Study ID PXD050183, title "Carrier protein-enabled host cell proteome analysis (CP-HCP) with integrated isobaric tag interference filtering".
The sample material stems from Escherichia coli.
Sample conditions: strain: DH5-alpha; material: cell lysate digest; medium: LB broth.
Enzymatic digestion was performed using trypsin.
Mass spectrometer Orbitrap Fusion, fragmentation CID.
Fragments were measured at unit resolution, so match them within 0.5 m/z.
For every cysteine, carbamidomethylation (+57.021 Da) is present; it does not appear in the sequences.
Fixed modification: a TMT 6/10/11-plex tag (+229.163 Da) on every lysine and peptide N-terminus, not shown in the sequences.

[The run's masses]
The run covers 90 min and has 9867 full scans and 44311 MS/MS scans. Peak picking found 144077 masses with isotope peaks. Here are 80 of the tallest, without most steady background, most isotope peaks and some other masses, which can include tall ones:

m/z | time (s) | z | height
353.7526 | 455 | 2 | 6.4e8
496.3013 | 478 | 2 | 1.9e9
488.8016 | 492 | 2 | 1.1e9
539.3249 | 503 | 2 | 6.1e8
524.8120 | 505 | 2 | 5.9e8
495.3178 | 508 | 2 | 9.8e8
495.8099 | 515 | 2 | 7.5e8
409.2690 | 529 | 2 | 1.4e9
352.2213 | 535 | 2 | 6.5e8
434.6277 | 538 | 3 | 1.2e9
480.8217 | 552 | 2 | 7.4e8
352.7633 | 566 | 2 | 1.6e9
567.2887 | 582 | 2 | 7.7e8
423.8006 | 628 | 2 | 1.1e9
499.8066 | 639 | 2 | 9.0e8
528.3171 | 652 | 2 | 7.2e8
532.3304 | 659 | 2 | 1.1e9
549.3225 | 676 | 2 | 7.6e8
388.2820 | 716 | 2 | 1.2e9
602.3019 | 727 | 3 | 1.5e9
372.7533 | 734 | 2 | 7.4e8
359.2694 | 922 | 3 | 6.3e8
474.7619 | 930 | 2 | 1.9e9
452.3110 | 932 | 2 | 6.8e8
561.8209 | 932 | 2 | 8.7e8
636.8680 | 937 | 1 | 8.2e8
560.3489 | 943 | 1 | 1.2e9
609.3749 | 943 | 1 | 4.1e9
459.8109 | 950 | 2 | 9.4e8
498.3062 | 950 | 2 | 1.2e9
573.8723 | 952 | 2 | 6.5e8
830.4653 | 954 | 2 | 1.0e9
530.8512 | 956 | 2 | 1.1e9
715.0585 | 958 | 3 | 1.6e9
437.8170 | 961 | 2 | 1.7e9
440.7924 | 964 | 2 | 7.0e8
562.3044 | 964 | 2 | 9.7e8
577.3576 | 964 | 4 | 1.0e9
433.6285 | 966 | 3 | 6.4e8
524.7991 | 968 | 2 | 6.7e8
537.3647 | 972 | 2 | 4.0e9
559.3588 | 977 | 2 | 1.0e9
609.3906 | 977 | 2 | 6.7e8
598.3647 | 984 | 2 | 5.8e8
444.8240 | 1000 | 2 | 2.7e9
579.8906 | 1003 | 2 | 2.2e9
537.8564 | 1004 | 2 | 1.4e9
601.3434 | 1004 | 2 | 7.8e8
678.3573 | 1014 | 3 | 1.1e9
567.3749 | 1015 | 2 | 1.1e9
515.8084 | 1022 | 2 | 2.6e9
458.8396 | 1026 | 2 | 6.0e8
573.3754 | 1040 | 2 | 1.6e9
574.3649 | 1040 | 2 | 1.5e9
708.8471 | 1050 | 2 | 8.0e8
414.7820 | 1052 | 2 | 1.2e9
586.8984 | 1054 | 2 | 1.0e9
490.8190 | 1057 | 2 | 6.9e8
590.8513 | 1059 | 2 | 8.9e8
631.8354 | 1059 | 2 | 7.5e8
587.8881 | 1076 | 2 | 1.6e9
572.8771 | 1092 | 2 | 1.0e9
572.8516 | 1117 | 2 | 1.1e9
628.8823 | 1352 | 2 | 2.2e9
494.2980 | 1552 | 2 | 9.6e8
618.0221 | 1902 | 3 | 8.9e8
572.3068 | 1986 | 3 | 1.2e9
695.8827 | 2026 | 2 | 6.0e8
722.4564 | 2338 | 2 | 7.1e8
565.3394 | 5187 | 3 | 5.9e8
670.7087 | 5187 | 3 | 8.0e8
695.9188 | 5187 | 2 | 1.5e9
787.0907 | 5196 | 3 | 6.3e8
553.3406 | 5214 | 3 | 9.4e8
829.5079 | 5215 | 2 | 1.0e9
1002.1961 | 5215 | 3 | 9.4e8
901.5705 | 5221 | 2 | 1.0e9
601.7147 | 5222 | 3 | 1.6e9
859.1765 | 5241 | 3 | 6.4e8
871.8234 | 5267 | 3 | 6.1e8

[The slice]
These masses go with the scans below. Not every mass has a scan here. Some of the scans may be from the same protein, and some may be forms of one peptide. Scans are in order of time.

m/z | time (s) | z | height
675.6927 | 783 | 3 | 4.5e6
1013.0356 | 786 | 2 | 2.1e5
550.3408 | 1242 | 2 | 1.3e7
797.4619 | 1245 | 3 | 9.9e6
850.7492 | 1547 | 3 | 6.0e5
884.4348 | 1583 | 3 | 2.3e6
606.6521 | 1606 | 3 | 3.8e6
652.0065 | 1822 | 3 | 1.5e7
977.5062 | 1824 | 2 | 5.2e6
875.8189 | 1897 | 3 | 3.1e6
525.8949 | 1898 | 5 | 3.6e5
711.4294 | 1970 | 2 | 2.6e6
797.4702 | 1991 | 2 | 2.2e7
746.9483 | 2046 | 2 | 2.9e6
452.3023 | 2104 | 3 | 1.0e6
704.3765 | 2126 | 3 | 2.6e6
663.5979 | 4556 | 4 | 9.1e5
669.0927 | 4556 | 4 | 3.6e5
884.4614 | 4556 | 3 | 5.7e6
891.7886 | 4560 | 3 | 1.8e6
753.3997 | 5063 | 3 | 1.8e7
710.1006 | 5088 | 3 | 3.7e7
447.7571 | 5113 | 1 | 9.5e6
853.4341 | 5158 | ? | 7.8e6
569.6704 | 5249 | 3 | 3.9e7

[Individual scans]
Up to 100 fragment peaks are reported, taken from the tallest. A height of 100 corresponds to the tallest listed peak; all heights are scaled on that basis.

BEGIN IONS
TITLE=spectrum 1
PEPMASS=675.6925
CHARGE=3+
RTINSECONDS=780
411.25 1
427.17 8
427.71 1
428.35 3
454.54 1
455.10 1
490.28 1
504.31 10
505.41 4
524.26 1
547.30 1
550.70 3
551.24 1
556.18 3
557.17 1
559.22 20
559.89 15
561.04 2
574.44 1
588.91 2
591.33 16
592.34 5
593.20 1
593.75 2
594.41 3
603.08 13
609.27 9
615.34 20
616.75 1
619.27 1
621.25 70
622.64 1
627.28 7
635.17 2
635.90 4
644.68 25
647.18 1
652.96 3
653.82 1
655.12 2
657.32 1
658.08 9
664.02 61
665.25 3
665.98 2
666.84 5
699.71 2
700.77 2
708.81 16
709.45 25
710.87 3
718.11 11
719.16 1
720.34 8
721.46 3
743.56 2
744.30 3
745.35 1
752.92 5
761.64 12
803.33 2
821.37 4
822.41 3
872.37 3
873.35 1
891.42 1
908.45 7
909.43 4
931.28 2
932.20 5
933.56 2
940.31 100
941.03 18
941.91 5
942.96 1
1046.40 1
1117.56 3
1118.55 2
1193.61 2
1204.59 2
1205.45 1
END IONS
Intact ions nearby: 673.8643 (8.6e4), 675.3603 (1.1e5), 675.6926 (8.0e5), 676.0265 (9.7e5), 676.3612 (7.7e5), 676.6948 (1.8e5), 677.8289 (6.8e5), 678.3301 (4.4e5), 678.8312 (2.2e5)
Rank 1: AISSSQENASTESKQ [0.99]
From: Multidrug resistance protein MdtE (mdtE, P37636)
Ions assigned: b14^2+ = 940.31, b9^2+ = 559.22, y3 = 591.33, b12-18^2+ = 708.81, b10^2+ or y9-18^2+ = 603.08, b13^2+ = 761.64, b12^2+ = 718.11, y2 = 504.31, y4 = 720.34, y6 = 908.45, y3 isotope = 592.34, y10-18^2+ = 666.84, y6 isotope = 909.43, y2 isotope = 505.41, y5 = 821.37, b9 = 1117.56, y4 isotope = 721.46, y5 isotope = 822.41, b10-18^2+ = 593.75, b9 isotope = 1118.55

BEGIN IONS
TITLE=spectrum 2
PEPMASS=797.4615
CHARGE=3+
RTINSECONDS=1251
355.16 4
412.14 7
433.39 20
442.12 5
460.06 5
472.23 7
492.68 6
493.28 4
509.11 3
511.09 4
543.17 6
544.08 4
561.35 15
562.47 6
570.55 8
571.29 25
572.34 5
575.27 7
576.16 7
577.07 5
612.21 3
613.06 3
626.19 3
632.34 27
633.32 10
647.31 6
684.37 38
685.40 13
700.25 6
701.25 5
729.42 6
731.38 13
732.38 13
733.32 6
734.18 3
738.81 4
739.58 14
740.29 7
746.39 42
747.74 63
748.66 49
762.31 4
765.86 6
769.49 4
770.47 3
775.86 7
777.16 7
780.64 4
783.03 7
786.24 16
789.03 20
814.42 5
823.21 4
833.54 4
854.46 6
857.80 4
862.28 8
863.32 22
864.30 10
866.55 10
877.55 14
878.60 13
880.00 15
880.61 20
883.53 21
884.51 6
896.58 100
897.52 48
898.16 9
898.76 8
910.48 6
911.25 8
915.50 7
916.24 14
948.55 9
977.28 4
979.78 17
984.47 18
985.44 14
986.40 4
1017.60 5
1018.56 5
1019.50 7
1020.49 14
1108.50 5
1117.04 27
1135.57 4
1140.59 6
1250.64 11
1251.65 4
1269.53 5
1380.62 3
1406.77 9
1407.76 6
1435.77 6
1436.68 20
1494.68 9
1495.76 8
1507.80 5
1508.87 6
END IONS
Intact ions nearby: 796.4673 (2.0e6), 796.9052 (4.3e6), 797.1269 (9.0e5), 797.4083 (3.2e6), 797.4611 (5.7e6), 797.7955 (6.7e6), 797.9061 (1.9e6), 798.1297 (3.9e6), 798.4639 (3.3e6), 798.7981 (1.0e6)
Rank 1: QNVLLVPQEGVTHNAQGK [0.99]
From: Multidrug resistance protein MdtE (mdtE, P37636)
Ions assigned: b6 = 896.58, y12^2+ = 747.74, b6 isotope = 897.52, y5 = 746.39, b4 = 684.37, y4 = 632.34, b3 = 571.29, y6 = 883.53, y2 = 433.39, y7 = 984.47, b16^2+ = 979.78, b14^2+ = 880.00, y3 = 561.35, y7 isotope = 985.44, b4 isotope = 685.40, b9 = 1250.64, y4 isotope = 633.32, b11 = 1406.77, y12 = 1494.68, y12 isotope = 1495.76, b15^2+ = 915.50, b2 = 472.23, b11 isotope = 1407.76, y9 = 1140.59, b12 isotope = 1508.87, y6 isotope = 884.51, y3 isotope = 562.47, y15^2+ = 910.48, b12 = 1507.80, b3 isotope = 572.34, a5 = 769.49, y11-17 = 1380.62

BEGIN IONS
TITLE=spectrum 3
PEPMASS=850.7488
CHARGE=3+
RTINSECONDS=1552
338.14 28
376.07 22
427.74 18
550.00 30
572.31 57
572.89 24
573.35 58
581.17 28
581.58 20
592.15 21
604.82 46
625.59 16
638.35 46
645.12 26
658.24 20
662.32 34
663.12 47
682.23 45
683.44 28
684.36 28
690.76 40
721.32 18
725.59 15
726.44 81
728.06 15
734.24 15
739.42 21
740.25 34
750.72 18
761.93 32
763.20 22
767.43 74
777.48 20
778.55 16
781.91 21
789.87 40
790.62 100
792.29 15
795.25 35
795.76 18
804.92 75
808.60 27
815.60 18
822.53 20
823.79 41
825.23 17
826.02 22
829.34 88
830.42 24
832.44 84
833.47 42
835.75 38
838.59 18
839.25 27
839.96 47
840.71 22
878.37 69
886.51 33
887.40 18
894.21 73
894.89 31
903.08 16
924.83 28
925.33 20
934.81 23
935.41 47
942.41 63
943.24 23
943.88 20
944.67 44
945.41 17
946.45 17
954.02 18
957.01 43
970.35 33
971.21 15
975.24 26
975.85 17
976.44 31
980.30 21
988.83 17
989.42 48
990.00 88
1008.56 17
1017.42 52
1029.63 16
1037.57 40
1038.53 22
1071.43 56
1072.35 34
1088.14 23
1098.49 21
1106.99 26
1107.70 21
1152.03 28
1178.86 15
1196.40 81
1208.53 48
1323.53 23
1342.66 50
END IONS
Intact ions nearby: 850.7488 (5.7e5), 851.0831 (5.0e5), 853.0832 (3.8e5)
Rank 1: HGVDTDYPLDHEFITGGEYR [0.99]
From: DNA gyrase subunit B (gyrB, P0AES7)
Ions assigned: b12^2+ = 804.92, y13^2+ = 767.43, b13^2+ = 878.37, y8 = 942.41, y9 = 1071.43, b7 = 1017.42, b10 = 1342.66, y10 = 1208.53, b14^2+ = 935.41, b4 or y16^3+ = 638.35, y10^2+ or y15^3+ = 604.82, y6 = 682.23, y16^2+ = 957.01, y7 = 795.25, y11^2+ = 662.32, b11^2+ = 740.25, y9 isotope = 1072.35, y5 = 581.17, y2 = 338.14, b18^2+ = 1106.99, y8 isotope = 943.24, y11 = 1323.53, b5 = 739.42, b5-18 = 721.32, b6^2+ = 427.74

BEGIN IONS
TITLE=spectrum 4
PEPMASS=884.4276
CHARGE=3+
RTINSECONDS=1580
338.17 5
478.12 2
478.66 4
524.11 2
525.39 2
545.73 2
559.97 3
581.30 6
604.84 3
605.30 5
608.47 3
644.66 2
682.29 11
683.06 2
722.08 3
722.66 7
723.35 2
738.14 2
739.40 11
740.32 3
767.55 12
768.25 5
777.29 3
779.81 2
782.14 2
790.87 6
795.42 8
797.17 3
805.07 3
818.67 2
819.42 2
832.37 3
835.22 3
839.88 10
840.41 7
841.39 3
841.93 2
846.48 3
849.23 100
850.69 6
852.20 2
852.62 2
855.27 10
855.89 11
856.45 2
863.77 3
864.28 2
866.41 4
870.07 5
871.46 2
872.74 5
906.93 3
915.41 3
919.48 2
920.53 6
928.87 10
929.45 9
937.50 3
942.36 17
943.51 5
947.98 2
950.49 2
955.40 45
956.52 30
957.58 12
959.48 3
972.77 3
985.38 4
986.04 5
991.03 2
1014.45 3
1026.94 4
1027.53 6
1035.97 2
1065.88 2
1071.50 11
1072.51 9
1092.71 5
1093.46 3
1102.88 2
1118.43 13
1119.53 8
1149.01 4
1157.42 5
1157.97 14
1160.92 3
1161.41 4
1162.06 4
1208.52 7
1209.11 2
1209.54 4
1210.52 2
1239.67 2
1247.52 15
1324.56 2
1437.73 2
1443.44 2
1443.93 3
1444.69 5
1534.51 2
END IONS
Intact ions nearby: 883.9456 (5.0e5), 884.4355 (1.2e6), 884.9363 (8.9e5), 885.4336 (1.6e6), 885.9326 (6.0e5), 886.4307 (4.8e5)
Compared with scan 3, this peptide measures about 101.04 Da heavier. Shared peaks include that scan's y2, y5, y6, y7, y8, y9, y10 and y13^2+. Moved by the same mass, divided by the ion's charge: scan 3's b5 to 840.41 (b6 here), b7 to 1118.43 (b8 here), b11^2+ to 790.87 (b12^2+ here), b12^2+ to 855.89 (b13^2+ here), b13^2+ to 928.87 (b14^2+ here).
Rank 1: THGVDTDYPLDHEFITGGEYR [0.99]
From: DNA gyrase subunit B (gyrB, P0AES7)
Ions assigned: y14^2+ = 849.23, b7 = 955.40, b7 isotope = 956.52, y8 = 942.36, b19^2+ = 1157.97, b8 = 1118.43, y13^2+ = 767.55, b13^2+ = 855.89, b5 = 739.40, y6 = 682.29, y9 = 1071.50, y14-18^2+ = 839.88, b14^2+ = 928.87, y7 = 795.42, b8 isotope = 1119.53, b6 = 840.41, y10 = 1208.52, y5 = 581.30, b12^2+ = 790.87, y8 isotope = 943.51, y2 = 338.17, y17^2+ = 1014.45, b6 isotope = 841.39, b5 isotope = 740.32, b16^2+ = 1035.97, b3 = 525.39

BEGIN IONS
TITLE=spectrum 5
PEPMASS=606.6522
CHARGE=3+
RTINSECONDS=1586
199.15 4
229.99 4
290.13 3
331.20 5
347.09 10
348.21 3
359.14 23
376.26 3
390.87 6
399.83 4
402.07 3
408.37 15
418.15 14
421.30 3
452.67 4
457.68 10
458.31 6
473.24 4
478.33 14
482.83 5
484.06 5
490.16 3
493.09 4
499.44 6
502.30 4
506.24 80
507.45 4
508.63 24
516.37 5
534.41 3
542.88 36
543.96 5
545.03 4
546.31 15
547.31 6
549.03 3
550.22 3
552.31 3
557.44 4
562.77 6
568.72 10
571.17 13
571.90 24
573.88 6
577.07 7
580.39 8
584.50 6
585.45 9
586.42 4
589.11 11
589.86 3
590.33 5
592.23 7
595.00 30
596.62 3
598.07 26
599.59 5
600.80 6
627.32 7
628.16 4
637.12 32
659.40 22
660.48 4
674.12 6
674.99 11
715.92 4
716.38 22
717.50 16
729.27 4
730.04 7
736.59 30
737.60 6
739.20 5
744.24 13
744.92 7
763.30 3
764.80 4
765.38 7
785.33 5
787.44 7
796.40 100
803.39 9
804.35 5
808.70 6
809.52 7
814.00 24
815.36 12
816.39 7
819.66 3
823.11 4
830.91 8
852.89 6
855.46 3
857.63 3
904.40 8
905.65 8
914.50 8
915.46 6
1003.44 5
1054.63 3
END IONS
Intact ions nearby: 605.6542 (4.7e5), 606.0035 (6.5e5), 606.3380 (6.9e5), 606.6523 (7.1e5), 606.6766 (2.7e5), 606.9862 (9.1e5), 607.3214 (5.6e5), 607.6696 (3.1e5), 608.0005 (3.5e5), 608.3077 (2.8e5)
Rank 1: GDQWVVTSGLQAGDR [0.99]
From: Multidrug resistance protein MdtE (mdtE, P37636)
Ions assigned: b8-18^2+ or y11-18^2+ = 542.88, b10^2+ = 637.12, b12^2+ = 736.59, b7^2+ = 508.63, y6 = 659.40, y7 or b4 = 716.38, y5 = 546.31, b5^2+ = 408.37, y4 = 418.15, b5 = 815.36, y3 = 347.09, y8 = 803.39, y9 = 904.40, b6 = 914.50, b5 isotope = 816.39, y5 isotope = 547.31, y10 = 1003.44, y8 isotope = 804.35, y6 isotope = 660.48, y2 = 290.13

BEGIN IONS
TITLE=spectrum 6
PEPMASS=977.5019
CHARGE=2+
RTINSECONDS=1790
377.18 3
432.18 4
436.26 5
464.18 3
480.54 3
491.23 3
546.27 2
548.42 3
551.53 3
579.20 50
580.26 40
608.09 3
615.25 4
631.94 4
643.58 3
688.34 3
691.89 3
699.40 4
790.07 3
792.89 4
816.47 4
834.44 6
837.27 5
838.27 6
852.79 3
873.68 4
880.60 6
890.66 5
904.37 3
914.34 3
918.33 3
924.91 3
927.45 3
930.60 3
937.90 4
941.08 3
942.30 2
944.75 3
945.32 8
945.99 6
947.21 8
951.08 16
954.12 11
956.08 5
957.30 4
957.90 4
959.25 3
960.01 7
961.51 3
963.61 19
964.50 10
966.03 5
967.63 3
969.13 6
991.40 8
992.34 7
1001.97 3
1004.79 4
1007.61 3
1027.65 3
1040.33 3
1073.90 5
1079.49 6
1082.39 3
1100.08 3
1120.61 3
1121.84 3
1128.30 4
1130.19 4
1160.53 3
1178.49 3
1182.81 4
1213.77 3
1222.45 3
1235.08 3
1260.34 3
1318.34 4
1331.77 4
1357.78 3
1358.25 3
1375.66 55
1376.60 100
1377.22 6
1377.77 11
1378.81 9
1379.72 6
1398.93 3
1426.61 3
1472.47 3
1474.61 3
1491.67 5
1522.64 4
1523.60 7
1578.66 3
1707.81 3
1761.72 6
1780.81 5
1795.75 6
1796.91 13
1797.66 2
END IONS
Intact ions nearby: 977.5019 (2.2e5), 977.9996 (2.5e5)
Rank 1: FSDPTVDETTGSVTLR [0.90]
From: Multidrug resistance protein MdtE (mdtE, P37636)
Ions assigned: y13 = 1375.66, b3 = 579.20, y9 = 963.61, y9 isotope = 964.50, b7 = 991.40, y8 = 834.44, a2 = 436.26, y8-18 = 816.47, b2 = 464.18, b8 = 1120.61, b1 = 377.18, y11-17 = 1160.53

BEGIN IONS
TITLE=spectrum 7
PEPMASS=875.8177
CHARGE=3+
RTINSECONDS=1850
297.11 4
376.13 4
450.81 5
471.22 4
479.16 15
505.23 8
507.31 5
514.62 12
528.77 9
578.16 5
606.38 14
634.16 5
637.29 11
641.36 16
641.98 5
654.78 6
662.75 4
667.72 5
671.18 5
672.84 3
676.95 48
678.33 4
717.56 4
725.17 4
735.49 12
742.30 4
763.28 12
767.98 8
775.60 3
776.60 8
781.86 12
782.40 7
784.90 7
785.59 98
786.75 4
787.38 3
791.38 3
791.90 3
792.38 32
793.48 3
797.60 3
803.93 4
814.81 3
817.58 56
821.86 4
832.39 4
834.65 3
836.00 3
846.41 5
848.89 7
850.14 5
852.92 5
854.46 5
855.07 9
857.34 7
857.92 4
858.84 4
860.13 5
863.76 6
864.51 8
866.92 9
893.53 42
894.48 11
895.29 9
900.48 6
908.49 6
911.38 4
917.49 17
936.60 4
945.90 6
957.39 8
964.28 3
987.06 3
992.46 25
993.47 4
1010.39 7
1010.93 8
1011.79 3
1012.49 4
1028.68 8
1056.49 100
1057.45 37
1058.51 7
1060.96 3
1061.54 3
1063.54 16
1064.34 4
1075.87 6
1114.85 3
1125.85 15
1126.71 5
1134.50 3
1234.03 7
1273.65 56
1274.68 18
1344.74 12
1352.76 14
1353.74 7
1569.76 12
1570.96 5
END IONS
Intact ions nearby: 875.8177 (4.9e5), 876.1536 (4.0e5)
Rank 1: QIYEHGVPQAPLAVTGETEK [0.99]
From: DNA gyrase subunit B (gyrB, P0AES7)
Ions assigned: b7 = 1056.49, y13^2+ = 785.59, b13^2+ = 817.58, y10 = 1273.65, b10^2+ = 676.95, y6 = 893.53, b7 isotope = 1057.45, y5 = 792.38, y7 = 992.46, y10 isotope = 1274.68, b15^2+ = 917.49, y8 = 1063.54, b9^2+ = 641.36, b6^2+ = 479.16, b19^2+ or y19-18^2+ = 1125.85, y3 or a3 = 606.38, b10 = 1352.76, y4 = 735.49, b4 = 763.28, y13 = 1569.76, b12^2+ = 781.86, y11 = 1344.74, y10^2+ = 637.29, y6 isotope = 894.48, b14^2+ = 866.92, b7^2+ = 528.77, b6 = 957.39, b17^2+ = 1010.93, y2 = 505.23, b10 isotope = 1353.74, b5 = 900.48, y13 isotope = 1570.96, y7 isotope = 993.47, b2 = 471.22, y8 isotope = 1064.34, y5 isotope = 793.48, y11^2+ = 672.84

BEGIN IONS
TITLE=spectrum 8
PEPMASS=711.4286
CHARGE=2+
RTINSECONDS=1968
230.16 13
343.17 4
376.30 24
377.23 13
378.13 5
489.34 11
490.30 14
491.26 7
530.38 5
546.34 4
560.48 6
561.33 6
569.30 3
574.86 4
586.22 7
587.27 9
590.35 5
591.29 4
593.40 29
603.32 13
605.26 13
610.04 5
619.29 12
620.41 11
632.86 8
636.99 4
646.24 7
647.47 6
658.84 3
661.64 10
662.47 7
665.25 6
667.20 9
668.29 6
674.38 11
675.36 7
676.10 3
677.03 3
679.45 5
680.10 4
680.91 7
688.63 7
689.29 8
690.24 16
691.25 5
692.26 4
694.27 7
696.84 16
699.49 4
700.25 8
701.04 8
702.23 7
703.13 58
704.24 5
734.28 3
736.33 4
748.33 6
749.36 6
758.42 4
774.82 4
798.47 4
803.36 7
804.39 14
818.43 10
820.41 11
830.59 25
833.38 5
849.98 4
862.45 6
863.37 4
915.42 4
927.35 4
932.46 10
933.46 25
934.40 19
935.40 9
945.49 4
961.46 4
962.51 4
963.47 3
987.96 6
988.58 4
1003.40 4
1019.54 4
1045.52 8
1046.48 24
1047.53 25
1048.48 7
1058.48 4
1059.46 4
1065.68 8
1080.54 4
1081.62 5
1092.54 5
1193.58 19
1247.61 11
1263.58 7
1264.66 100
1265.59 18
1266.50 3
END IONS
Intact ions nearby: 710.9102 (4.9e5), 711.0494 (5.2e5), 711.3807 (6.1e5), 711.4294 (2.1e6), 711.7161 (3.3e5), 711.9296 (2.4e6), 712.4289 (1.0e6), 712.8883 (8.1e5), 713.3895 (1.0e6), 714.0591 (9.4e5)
Rank 1: FIEENALK [0.99]
From: DNA gyrase subunit B (gyrB, P0AES7)
Ions assigned: b6 = 933.46, b7 = 1046.48, y1 = 376.30, b6 isotope = 934.40, b2 = 490.30, b1 = 377.23, b3 = 619.29, y4 = 674.38, y2 = 489.34, y6 = 932.46, y7 = 1045.52, b4 = 748.33, b5 = 862.45, y3 = 560.48

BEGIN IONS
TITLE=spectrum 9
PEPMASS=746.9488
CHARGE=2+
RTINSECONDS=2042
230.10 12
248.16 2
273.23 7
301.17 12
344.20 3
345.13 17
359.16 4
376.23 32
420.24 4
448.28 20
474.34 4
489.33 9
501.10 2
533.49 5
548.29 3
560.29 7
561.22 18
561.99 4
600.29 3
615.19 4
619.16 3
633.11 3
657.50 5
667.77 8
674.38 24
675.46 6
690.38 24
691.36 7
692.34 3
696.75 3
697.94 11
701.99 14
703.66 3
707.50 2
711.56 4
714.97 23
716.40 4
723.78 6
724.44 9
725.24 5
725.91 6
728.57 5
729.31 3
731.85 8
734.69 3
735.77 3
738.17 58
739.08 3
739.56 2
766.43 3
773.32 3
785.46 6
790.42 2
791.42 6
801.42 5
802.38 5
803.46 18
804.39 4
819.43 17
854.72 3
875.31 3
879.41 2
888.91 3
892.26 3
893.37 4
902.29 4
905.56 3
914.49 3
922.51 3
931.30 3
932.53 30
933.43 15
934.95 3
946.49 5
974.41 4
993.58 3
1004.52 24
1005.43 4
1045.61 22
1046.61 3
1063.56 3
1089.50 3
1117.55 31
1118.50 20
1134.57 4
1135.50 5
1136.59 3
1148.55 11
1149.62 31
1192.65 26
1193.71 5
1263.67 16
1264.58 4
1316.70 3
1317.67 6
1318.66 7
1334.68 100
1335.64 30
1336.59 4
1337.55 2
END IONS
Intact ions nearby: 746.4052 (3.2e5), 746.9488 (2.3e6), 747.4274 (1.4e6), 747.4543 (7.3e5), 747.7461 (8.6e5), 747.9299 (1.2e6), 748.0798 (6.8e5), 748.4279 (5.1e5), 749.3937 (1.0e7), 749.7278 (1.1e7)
Against scan 8, the neutral mass is about 71.04 Da heavier. Shared peaks include that scan's y1, y2, y3, y4, y6 and y7. Moved by the same mass: that scan's b1 to 448.28 (b2 here), b2 to 561.22 (b3 here), b3 to 690.38 (b4 here), b4 to 819.43 (b5 here), b6 to 1004.52 (b7 here).
Rank 1: AFIEENALK [0.99]
From: DNA gyrase subunit B (gyrB, P0AES7)
Ions assigned: precursor-18^2+ = 738.17, y1 = 376.23, b8 = 1117.55, y6 = 932.53, y8 = 1192.65, y4 = 674.38, b4 = 690.38, b7 = 1004.52, y7 = 1045.61, b2 = 448.28, b8 isotope = 1118.50, b3 = 561.22, y5 = 803.46, b5 = 819.43, b1 = 301.17, y2 = 489.33, b4 isotope = 691.36, y3 = 560.29, a1 = 273.23, y5-18 = 785.46, a5 = 791.42, y4 isotope = 675.46, b5-18 = 801.42, y8 isotope = 1193.71, a2 = 420.24, b7 isotope = 1005.43, y5 isotope = 804.39, y7 isotope = 1046.61, y6-18 = 914.49

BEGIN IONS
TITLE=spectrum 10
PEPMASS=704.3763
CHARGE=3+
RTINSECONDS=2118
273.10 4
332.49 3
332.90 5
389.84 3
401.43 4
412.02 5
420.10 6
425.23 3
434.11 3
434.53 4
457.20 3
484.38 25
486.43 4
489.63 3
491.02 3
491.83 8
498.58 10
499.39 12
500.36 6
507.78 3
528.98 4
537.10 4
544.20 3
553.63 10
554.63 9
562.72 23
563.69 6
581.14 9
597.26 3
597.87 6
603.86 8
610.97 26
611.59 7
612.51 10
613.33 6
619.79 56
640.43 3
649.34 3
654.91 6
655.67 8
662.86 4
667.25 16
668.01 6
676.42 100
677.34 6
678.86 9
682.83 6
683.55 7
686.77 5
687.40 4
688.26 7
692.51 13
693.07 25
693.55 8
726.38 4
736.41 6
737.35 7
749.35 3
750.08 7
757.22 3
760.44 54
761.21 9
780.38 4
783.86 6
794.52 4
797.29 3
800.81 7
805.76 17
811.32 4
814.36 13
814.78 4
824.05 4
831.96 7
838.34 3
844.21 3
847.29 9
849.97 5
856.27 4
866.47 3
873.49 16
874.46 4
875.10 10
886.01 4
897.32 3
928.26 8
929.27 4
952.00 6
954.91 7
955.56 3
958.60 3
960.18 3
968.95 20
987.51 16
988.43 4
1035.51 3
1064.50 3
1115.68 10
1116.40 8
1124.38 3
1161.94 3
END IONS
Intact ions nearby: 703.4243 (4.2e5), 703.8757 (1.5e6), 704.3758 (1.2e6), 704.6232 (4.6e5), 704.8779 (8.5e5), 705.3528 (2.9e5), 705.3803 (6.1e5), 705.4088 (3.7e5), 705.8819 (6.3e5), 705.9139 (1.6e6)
Rank 1: DVHTNAEQNLFEPIVR [0.99]
From: DNA gyrase subunit B (gyrB, P0AES7)
Ions assigned: b10^2+ = 676.42, b9^2+ = 619.79, y6 = 760.44, b9-18^2+ = 610.97, y4 = 484.38, b8^2+ = 562.72, b15^2+ = 968.95, b10-18^2+ = 667.25, y7 = 873.49, y8 = 987.51, b12^2+ = 814.36, y15-18^2+ = 875.10, y9 = 1115.68, b3 = 581.14, y8 isotope = 988.43, y7 isotope = 874.46

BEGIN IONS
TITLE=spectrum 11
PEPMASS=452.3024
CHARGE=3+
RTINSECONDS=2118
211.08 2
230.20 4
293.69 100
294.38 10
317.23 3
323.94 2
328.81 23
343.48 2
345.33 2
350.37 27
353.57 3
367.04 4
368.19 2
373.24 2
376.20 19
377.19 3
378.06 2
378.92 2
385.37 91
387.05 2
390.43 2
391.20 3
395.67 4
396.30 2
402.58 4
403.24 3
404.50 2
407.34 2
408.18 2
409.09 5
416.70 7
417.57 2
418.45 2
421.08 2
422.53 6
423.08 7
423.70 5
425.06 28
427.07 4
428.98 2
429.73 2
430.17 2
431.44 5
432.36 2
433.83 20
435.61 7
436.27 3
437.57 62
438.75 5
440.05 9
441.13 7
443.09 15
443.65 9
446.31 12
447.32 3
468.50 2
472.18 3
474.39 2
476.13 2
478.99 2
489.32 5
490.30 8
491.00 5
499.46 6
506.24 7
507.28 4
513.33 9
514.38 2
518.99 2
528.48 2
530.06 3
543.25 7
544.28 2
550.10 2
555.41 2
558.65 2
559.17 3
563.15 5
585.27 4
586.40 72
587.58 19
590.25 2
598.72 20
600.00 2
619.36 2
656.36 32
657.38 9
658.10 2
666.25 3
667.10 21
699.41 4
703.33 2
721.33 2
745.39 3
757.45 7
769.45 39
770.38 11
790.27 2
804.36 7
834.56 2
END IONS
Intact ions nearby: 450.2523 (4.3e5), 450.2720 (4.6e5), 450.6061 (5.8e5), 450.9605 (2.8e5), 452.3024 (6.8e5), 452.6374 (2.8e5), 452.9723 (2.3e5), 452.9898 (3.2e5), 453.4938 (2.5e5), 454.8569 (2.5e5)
Rank 1: NQAILPLK [0.99]
From: DNA gyrase subunit B (gyrB, P0AES7)
Ions assigned: y3^2+ = 293.69, b5^2+ = 385.37, y3 = 586.40, b5 = 769.45, b4 = 656.36, y4^2+ = 350.37, b4^2+ = 328.81, b6^2+ = 433.83, y1 = 376.20, y3 isotope = 587.58, precursor-18^3+ = 446.31, b5 isotope = 770.38, b4 isotope = 657.38, b7^2+ = 490.30, b3 = 543.25, y2 = 489.32, y4 = 699.41, y1 isotope = 377.19, b3 isotope = 544.28

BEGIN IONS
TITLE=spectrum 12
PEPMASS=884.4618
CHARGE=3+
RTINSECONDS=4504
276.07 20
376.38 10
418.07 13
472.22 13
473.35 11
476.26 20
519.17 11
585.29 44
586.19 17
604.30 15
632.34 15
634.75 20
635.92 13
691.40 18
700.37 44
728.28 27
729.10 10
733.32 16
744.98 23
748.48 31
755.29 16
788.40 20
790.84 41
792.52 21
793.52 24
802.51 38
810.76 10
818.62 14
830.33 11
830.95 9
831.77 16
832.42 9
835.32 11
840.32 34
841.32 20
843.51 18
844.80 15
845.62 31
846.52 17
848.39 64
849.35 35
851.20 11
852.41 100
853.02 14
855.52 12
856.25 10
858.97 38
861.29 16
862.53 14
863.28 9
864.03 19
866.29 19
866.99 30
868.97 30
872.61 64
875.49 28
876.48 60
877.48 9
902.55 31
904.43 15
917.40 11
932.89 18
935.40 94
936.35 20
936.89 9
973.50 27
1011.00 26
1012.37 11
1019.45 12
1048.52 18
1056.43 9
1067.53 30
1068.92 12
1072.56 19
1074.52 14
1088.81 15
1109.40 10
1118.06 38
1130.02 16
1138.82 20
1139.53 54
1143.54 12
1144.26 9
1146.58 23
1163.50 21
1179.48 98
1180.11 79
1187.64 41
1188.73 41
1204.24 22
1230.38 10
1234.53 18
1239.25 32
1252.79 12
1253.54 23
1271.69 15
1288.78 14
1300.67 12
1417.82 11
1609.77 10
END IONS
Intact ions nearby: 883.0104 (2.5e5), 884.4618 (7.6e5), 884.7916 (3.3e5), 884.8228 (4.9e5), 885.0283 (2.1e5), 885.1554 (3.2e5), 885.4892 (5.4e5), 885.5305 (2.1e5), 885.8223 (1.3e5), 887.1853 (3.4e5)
Rank 1: ELIYQPTLTEADLSDEQTVTR [0.99]
From: DNA gyrase subunit B (gyrB, P0AES7)
Ions assigned: b19-18^2+ = 1179.48, y8 = 935.40, y7 = 848.39, b5 = 876.48, b18^2+ = 1139.53, b3 = 585.29, b10-18^2+ = 700.37, b19^2+ = 1188.73, b8 = 1187.64, b12^2+ = 802.51, b13^2+ = 858.97, y7 isotope = 849.35, y15^2+ = 840.32, b20^2+ = 1239.25, b14^2+ = 902.55, b4 = 748.48, b6 = 973.50, b12-18^2+ = 793.52, b11^2+ = 744.98, y10 = 1163.50, y8 isotope = 936.35, y4 = 476.26, y2 = 276.07, y9 = 1048.52, y11 = 1234.53, b3 isotope = 586.19, y6 = 733.32, b18-18^2+ = 1130.02, b9-17 = 1271.69, b17^2+ = 1088.81, y5 = 604.30, b9 = 1288.78, b7 = 1074.52, b2 = 472.22, y8-18 = 917.40, b10 = 1417.82, y7-18 = 830.33, b5 isotope = 877.48

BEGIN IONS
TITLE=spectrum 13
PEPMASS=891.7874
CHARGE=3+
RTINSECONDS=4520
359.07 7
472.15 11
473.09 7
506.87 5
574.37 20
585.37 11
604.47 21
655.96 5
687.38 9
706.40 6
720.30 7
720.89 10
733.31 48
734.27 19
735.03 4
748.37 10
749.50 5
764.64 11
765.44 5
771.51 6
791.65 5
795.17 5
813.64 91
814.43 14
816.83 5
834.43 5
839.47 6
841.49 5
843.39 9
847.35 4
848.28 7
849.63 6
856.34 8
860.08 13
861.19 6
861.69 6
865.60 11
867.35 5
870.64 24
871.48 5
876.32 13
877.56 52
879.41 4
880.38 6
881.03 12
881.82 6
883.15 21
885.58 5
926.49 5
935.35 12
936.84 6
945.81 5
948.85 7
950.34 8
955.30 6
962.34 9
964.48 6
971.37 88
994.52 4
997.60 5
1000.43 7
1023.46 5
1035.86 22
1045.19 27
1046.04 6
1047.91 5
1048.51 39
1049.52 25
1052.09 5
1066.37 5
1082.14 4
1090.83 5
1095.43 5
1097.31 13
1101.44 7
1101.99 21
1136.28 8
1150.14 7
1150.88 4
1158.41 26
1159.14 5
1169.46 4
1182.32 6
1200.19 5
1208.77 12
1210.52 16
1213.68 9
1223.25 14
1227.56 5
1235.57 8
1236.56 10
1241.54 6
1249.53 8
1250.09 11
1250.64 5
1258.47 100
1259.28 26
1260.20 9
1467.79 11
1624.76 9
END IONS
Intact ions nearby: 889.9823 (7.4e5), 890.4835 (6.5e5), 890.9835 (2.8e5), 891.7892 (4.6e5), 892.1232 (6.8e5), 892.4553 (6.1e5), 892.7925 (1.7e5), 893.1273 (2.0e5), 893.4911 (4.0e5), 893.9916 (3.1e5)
Compared with scan 12, this peptide measures about 21.98 Da heavier. Shared peaks include that scan's b2, b3, b4, b5, y6, y7, y8 and y9. Shifted by that mass, divided by the ion's charge: scan 12's b12^2+ to 813.64, b20^2+ to 1250.09.
Rank 1: ELIYQPTLTEADLSDEQTVTR with a sodium ion in place of a proton (+21.982 Da) (unlocalised) [0.90]
From: DNA gyrase subunit B (gyrB, P0AES7)
Ions assigned: b12^2+ = 813.64, b15^2+ = 971.37, y6 = 733.31, y9 = 1048.51, y18^2+ = 1045.19, y20^2+ = 1158.41, y9 isotope = 1049.52, b16^2+ or y18-18^2+ = 1035.86, y19^2+ = 1101.99, y6 isotope = 734.27, b5 = 876.32, y8 = 935.35, b2 = 472.15, b3 = 585.37, b20^2+ = 1250.09, b4 = 748.37, b1 = 359.07, y7 = 848.28, b4 isotope = 749.50

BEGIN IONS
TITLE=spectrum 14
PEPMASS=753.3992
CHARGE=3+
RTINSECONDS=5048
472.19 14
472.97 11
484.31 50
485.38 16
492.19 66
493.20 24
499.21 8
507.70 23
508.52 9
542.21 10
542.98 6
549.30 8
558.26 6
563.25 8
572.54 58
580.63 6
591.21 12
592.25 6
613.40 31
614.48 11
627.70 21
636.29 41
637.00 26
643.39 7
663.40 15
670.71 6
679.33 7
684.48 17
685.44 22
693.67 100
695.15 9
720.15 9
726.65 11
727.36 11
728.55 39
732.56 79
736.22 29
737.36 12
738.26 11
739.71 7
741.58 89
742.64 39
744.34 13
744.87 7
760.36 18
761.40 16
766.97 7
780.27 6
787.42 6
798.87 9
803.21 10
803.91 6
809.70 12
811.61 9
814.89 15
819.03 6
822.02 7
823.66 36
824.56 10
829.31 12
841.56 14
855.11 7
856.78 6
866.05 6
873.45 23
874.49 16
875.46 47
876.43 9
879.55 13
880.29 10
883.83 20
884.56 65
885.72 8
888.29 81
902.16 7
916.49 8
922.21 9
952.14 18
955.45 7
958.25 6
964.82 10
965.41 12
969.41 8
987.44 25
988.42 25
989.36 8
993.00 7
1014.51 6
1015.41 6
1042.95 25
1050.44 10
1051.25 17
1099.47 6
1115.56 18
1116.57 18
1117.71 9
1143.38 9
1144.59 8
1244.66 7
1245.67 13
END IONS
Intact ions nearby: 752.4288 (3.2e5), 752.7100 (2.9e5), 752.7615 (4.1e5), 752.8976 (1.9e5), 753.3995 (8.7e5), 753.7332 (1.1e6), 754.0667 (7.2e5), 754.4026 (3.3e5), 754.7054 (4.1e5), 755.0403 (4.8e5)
Compared with scan 10, this peptide measures about 147.07 Da heavier. The peaks in common include that scan's y4, y6, y7, y8 and y9. Shifted by that mass, divided by the ion's charge: that scan's b3 to 728.55 (b4 here), b8^2+ to 636.29 (b9^2+ here), b9^2+ to 693.67 (b10^2+ here), b12^2+ to 888.29 (b13^2+ here).
Rank 1: FDVHTNAEQNLFEPIVR [0.99]
From: DNA gyrase subunit B (gyrB, P0AES7)
Ions assigned: b10^2+ = 693.67, b13^2+ = 888.29, b2 = 492.19, b8^2+ = 572.54, y4 = 484.31, b9^2+ = 636.29, b4 = 728.55, b12^2+ = 823.66, y5 = 613.40, y8 = 987.44, b2 isotope = 493.20, y7 = 873.45, b7^2+ = 507.70, y15^2+ = 883.83, y9 = 1115.56, y6 = 760.36, y4 isotope = 485.38, y7 isotope = 874.49, b6^2+ = 472.19, b5 = 829.31, b3 = 591.21, y5 isotope = 614.48, b8 = 1143.38, y10 = 1244.66, b15^2+ = 993.00, b7 = 1014.51, b3 isotope = 592.25, y9^2+ = 558.26

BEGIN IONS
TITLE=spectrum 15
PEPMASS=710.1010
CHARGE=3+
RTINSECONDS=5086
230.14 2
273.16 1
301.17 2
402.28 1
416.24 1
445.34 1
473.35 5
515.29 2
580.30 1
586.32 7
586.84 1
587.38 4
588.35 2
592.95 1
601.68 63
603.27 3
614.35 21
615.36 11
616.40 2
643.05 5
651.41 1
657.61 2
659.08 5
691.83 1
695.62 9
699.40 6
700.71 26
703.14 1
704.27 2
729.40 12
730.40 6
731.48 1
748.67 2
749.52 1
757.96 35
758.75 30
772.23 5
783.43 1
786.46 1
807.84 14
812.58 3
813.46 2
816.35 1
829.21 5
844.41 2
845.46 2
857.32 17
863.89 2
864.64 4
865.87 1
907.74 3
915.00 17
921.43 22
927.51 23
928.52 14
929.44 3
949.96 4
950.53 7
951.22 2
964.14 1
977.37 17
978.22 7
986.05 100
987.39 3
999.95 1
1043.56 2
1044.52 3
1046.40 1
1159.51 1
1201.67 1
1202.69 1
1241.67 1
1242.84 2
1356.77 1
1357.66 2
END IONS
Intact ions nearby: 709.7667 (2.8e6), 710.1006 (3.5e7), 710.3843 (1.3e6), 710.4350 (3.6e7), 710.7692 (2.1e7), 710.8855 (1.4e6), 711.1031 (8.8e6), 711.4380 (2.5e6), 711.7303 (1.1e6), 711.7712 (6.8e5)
Rank 1: ATALILDKDDVVQLR [0.99]
From: Multidrug resistance protein MdtE (mdtE, P37636)
Ions assigned: y8^2+ = 601.68, b10^2+ = 757.96, b9^2+ = 700.71, b7 = 927.51, b13^2+ = 921.43, y5 = 614.35, b14^2+ = 977.37, y14^2+ = 915.00, b12^2+ = 857.32, b11^2+ = 807.84, b7 isotope = 928.52, y6 = 729.40, y5 isotope = 615.36, b4 = 586.32, b5 = 699.40, y6 isotope = 730.40, b3 = 473.35, b8^2+ = 643.05, y9^2+ = 659.08, b6 = 812.58, precursor-18^3+ = 704.27, y4 = 515.29, y7 = 844.41, y8 = 1201.67, y8 isotope = 1202.69

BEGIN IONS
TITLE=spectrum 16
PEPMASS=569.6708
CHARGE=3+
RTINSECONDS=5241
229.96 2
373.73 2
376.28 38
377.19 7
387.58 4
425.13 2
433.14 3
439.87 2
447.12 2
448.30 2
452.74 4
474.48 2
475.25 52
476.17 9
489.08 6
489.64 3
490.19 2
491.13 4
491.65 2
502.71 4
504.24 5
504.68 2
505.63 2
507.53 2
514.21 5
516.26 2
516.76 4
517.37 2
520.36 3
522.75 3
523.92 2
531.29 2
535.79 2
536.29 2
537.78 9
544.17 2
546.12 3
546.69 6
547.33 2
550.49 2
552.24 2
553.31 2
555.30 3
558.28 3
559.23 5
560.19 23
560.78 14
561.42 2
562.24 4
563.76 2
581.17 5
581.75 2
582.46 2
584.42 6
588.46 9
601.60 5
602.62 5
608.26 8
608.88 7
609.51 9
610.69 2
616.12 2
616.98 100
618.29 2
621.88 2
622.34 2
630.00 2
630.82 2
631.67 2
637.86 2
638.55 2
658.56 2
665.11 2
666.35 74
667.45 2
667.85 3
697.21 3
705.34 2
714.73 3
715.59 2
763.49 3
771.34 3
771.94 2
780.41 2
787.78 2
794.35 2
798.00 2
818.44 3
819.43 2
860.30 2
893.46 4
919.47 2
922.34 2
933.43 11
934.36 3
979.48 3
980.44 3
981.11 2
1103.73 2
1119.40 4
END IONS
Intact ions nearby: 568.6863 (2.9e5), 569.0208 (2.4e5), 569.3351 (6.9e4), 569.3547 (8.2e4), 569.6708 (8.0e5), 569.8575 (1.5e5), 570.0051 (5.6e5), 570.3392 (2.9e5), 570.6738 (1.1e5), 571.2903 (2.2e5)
Rank 1: FEQALDWLVK [0.99]
From: DNA gyrase subunit B (gyrB, P0AES7)
Ions assigned: b8^2+ = 616.98, b9^2+ or y9^2+ = 666.35, y2 = 475.25, y1 = 376.28, b7^2+ = 560.19, b6 = 933.43, y2 isotope = 476.17, y7^2+ = 537.78, y3 = 588.46, b7 = 1119.40, b5 = 818.44, b6 isotope = 934.36, b5 isotope = 819.43

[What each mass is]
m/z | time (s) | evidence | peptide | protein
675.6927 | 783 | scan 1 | AISSSQENASTESKQ | mdtE
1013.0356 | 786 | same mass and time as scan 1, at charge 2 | AISSSQENASTESKQ | mdtE
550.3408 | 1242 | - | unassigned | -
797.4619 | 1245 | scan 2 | QNVLLVPQEGVTHNAQGK | mdtE
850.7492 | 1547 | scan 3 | HGVDTDYPLDHEFITGGEYR | gyrB
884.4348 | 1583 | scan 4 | THGVDTDYPLDHEFITGGEYR | gyrB
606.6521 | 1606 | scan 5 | GDQWVVTSGLQAGDR | mdtE
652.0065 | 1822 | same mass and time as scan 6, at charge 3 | FSDPTVDETTGSVTLR | mdtE
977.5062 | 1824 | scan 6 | FSDPTVDETTGSVTLR | mdtE
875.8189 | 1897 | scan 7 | QIYEHGVPQAPLAVTGETEK | gyrB
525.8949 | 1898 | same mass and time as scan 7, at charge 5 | QIYEHGVPQAPLAVTGETEK | gyrB
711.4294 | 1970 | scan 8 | FIEENALK | gyrB
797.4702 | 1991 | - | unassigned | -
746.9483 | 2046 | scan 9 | AFIEENALK | gyrB
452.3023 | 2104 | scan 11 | NQAILPLK | gyrB
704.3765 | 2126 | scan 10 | DVHTNAEQNLFEPIVR | gyrB
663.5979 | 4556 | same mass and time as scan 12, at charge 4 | ELIYQPTLTEADLSDEQTVTR | gyrB
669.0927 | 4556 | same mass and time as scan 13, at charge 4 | ELIYQPTLTEADLSDEQTVTR and a sodium ion in place of a proton (+21.982 Da), position not fixed by the fragments | gyrB
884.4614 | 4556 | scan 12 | ELIYQPTLTEADLSDEQTVTR | gyrB
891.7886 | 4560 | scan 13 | ELIYQPTLTEADLSDEQTVTR with a sodium ion in place of a proton (+21.982 Da); the site is not settled | gyrB
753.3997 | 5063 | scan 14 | FDVHTNAEQNLFEPIVR | gyrB
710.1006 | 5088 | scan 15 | ATALILDKDDVVQLR | mdtE
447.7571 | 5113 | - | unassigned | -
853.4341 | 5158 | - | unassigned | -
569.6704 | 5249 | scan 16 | FEQALDWLVK | gyrB

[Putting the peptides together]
- Scans 1, 2, 5, 6 and 15: 5 peptides of Multidrug resistance protein MdtE (mdtE, P37636). These scans cover residues 258-273, 299-331, 340-354 and 371-385 of its 385 residues.
- Scans 3, 4, 7, 8, 9, 10, 11, 12, 13, 14 and 16: 10 peptides of DNA gyrase subunit B (gyrB, P0AES7). These scans cover residues 143-162, 440-447, 608-628, 649-665, 668-688, 719-728 and 790-798 of its 804 residues.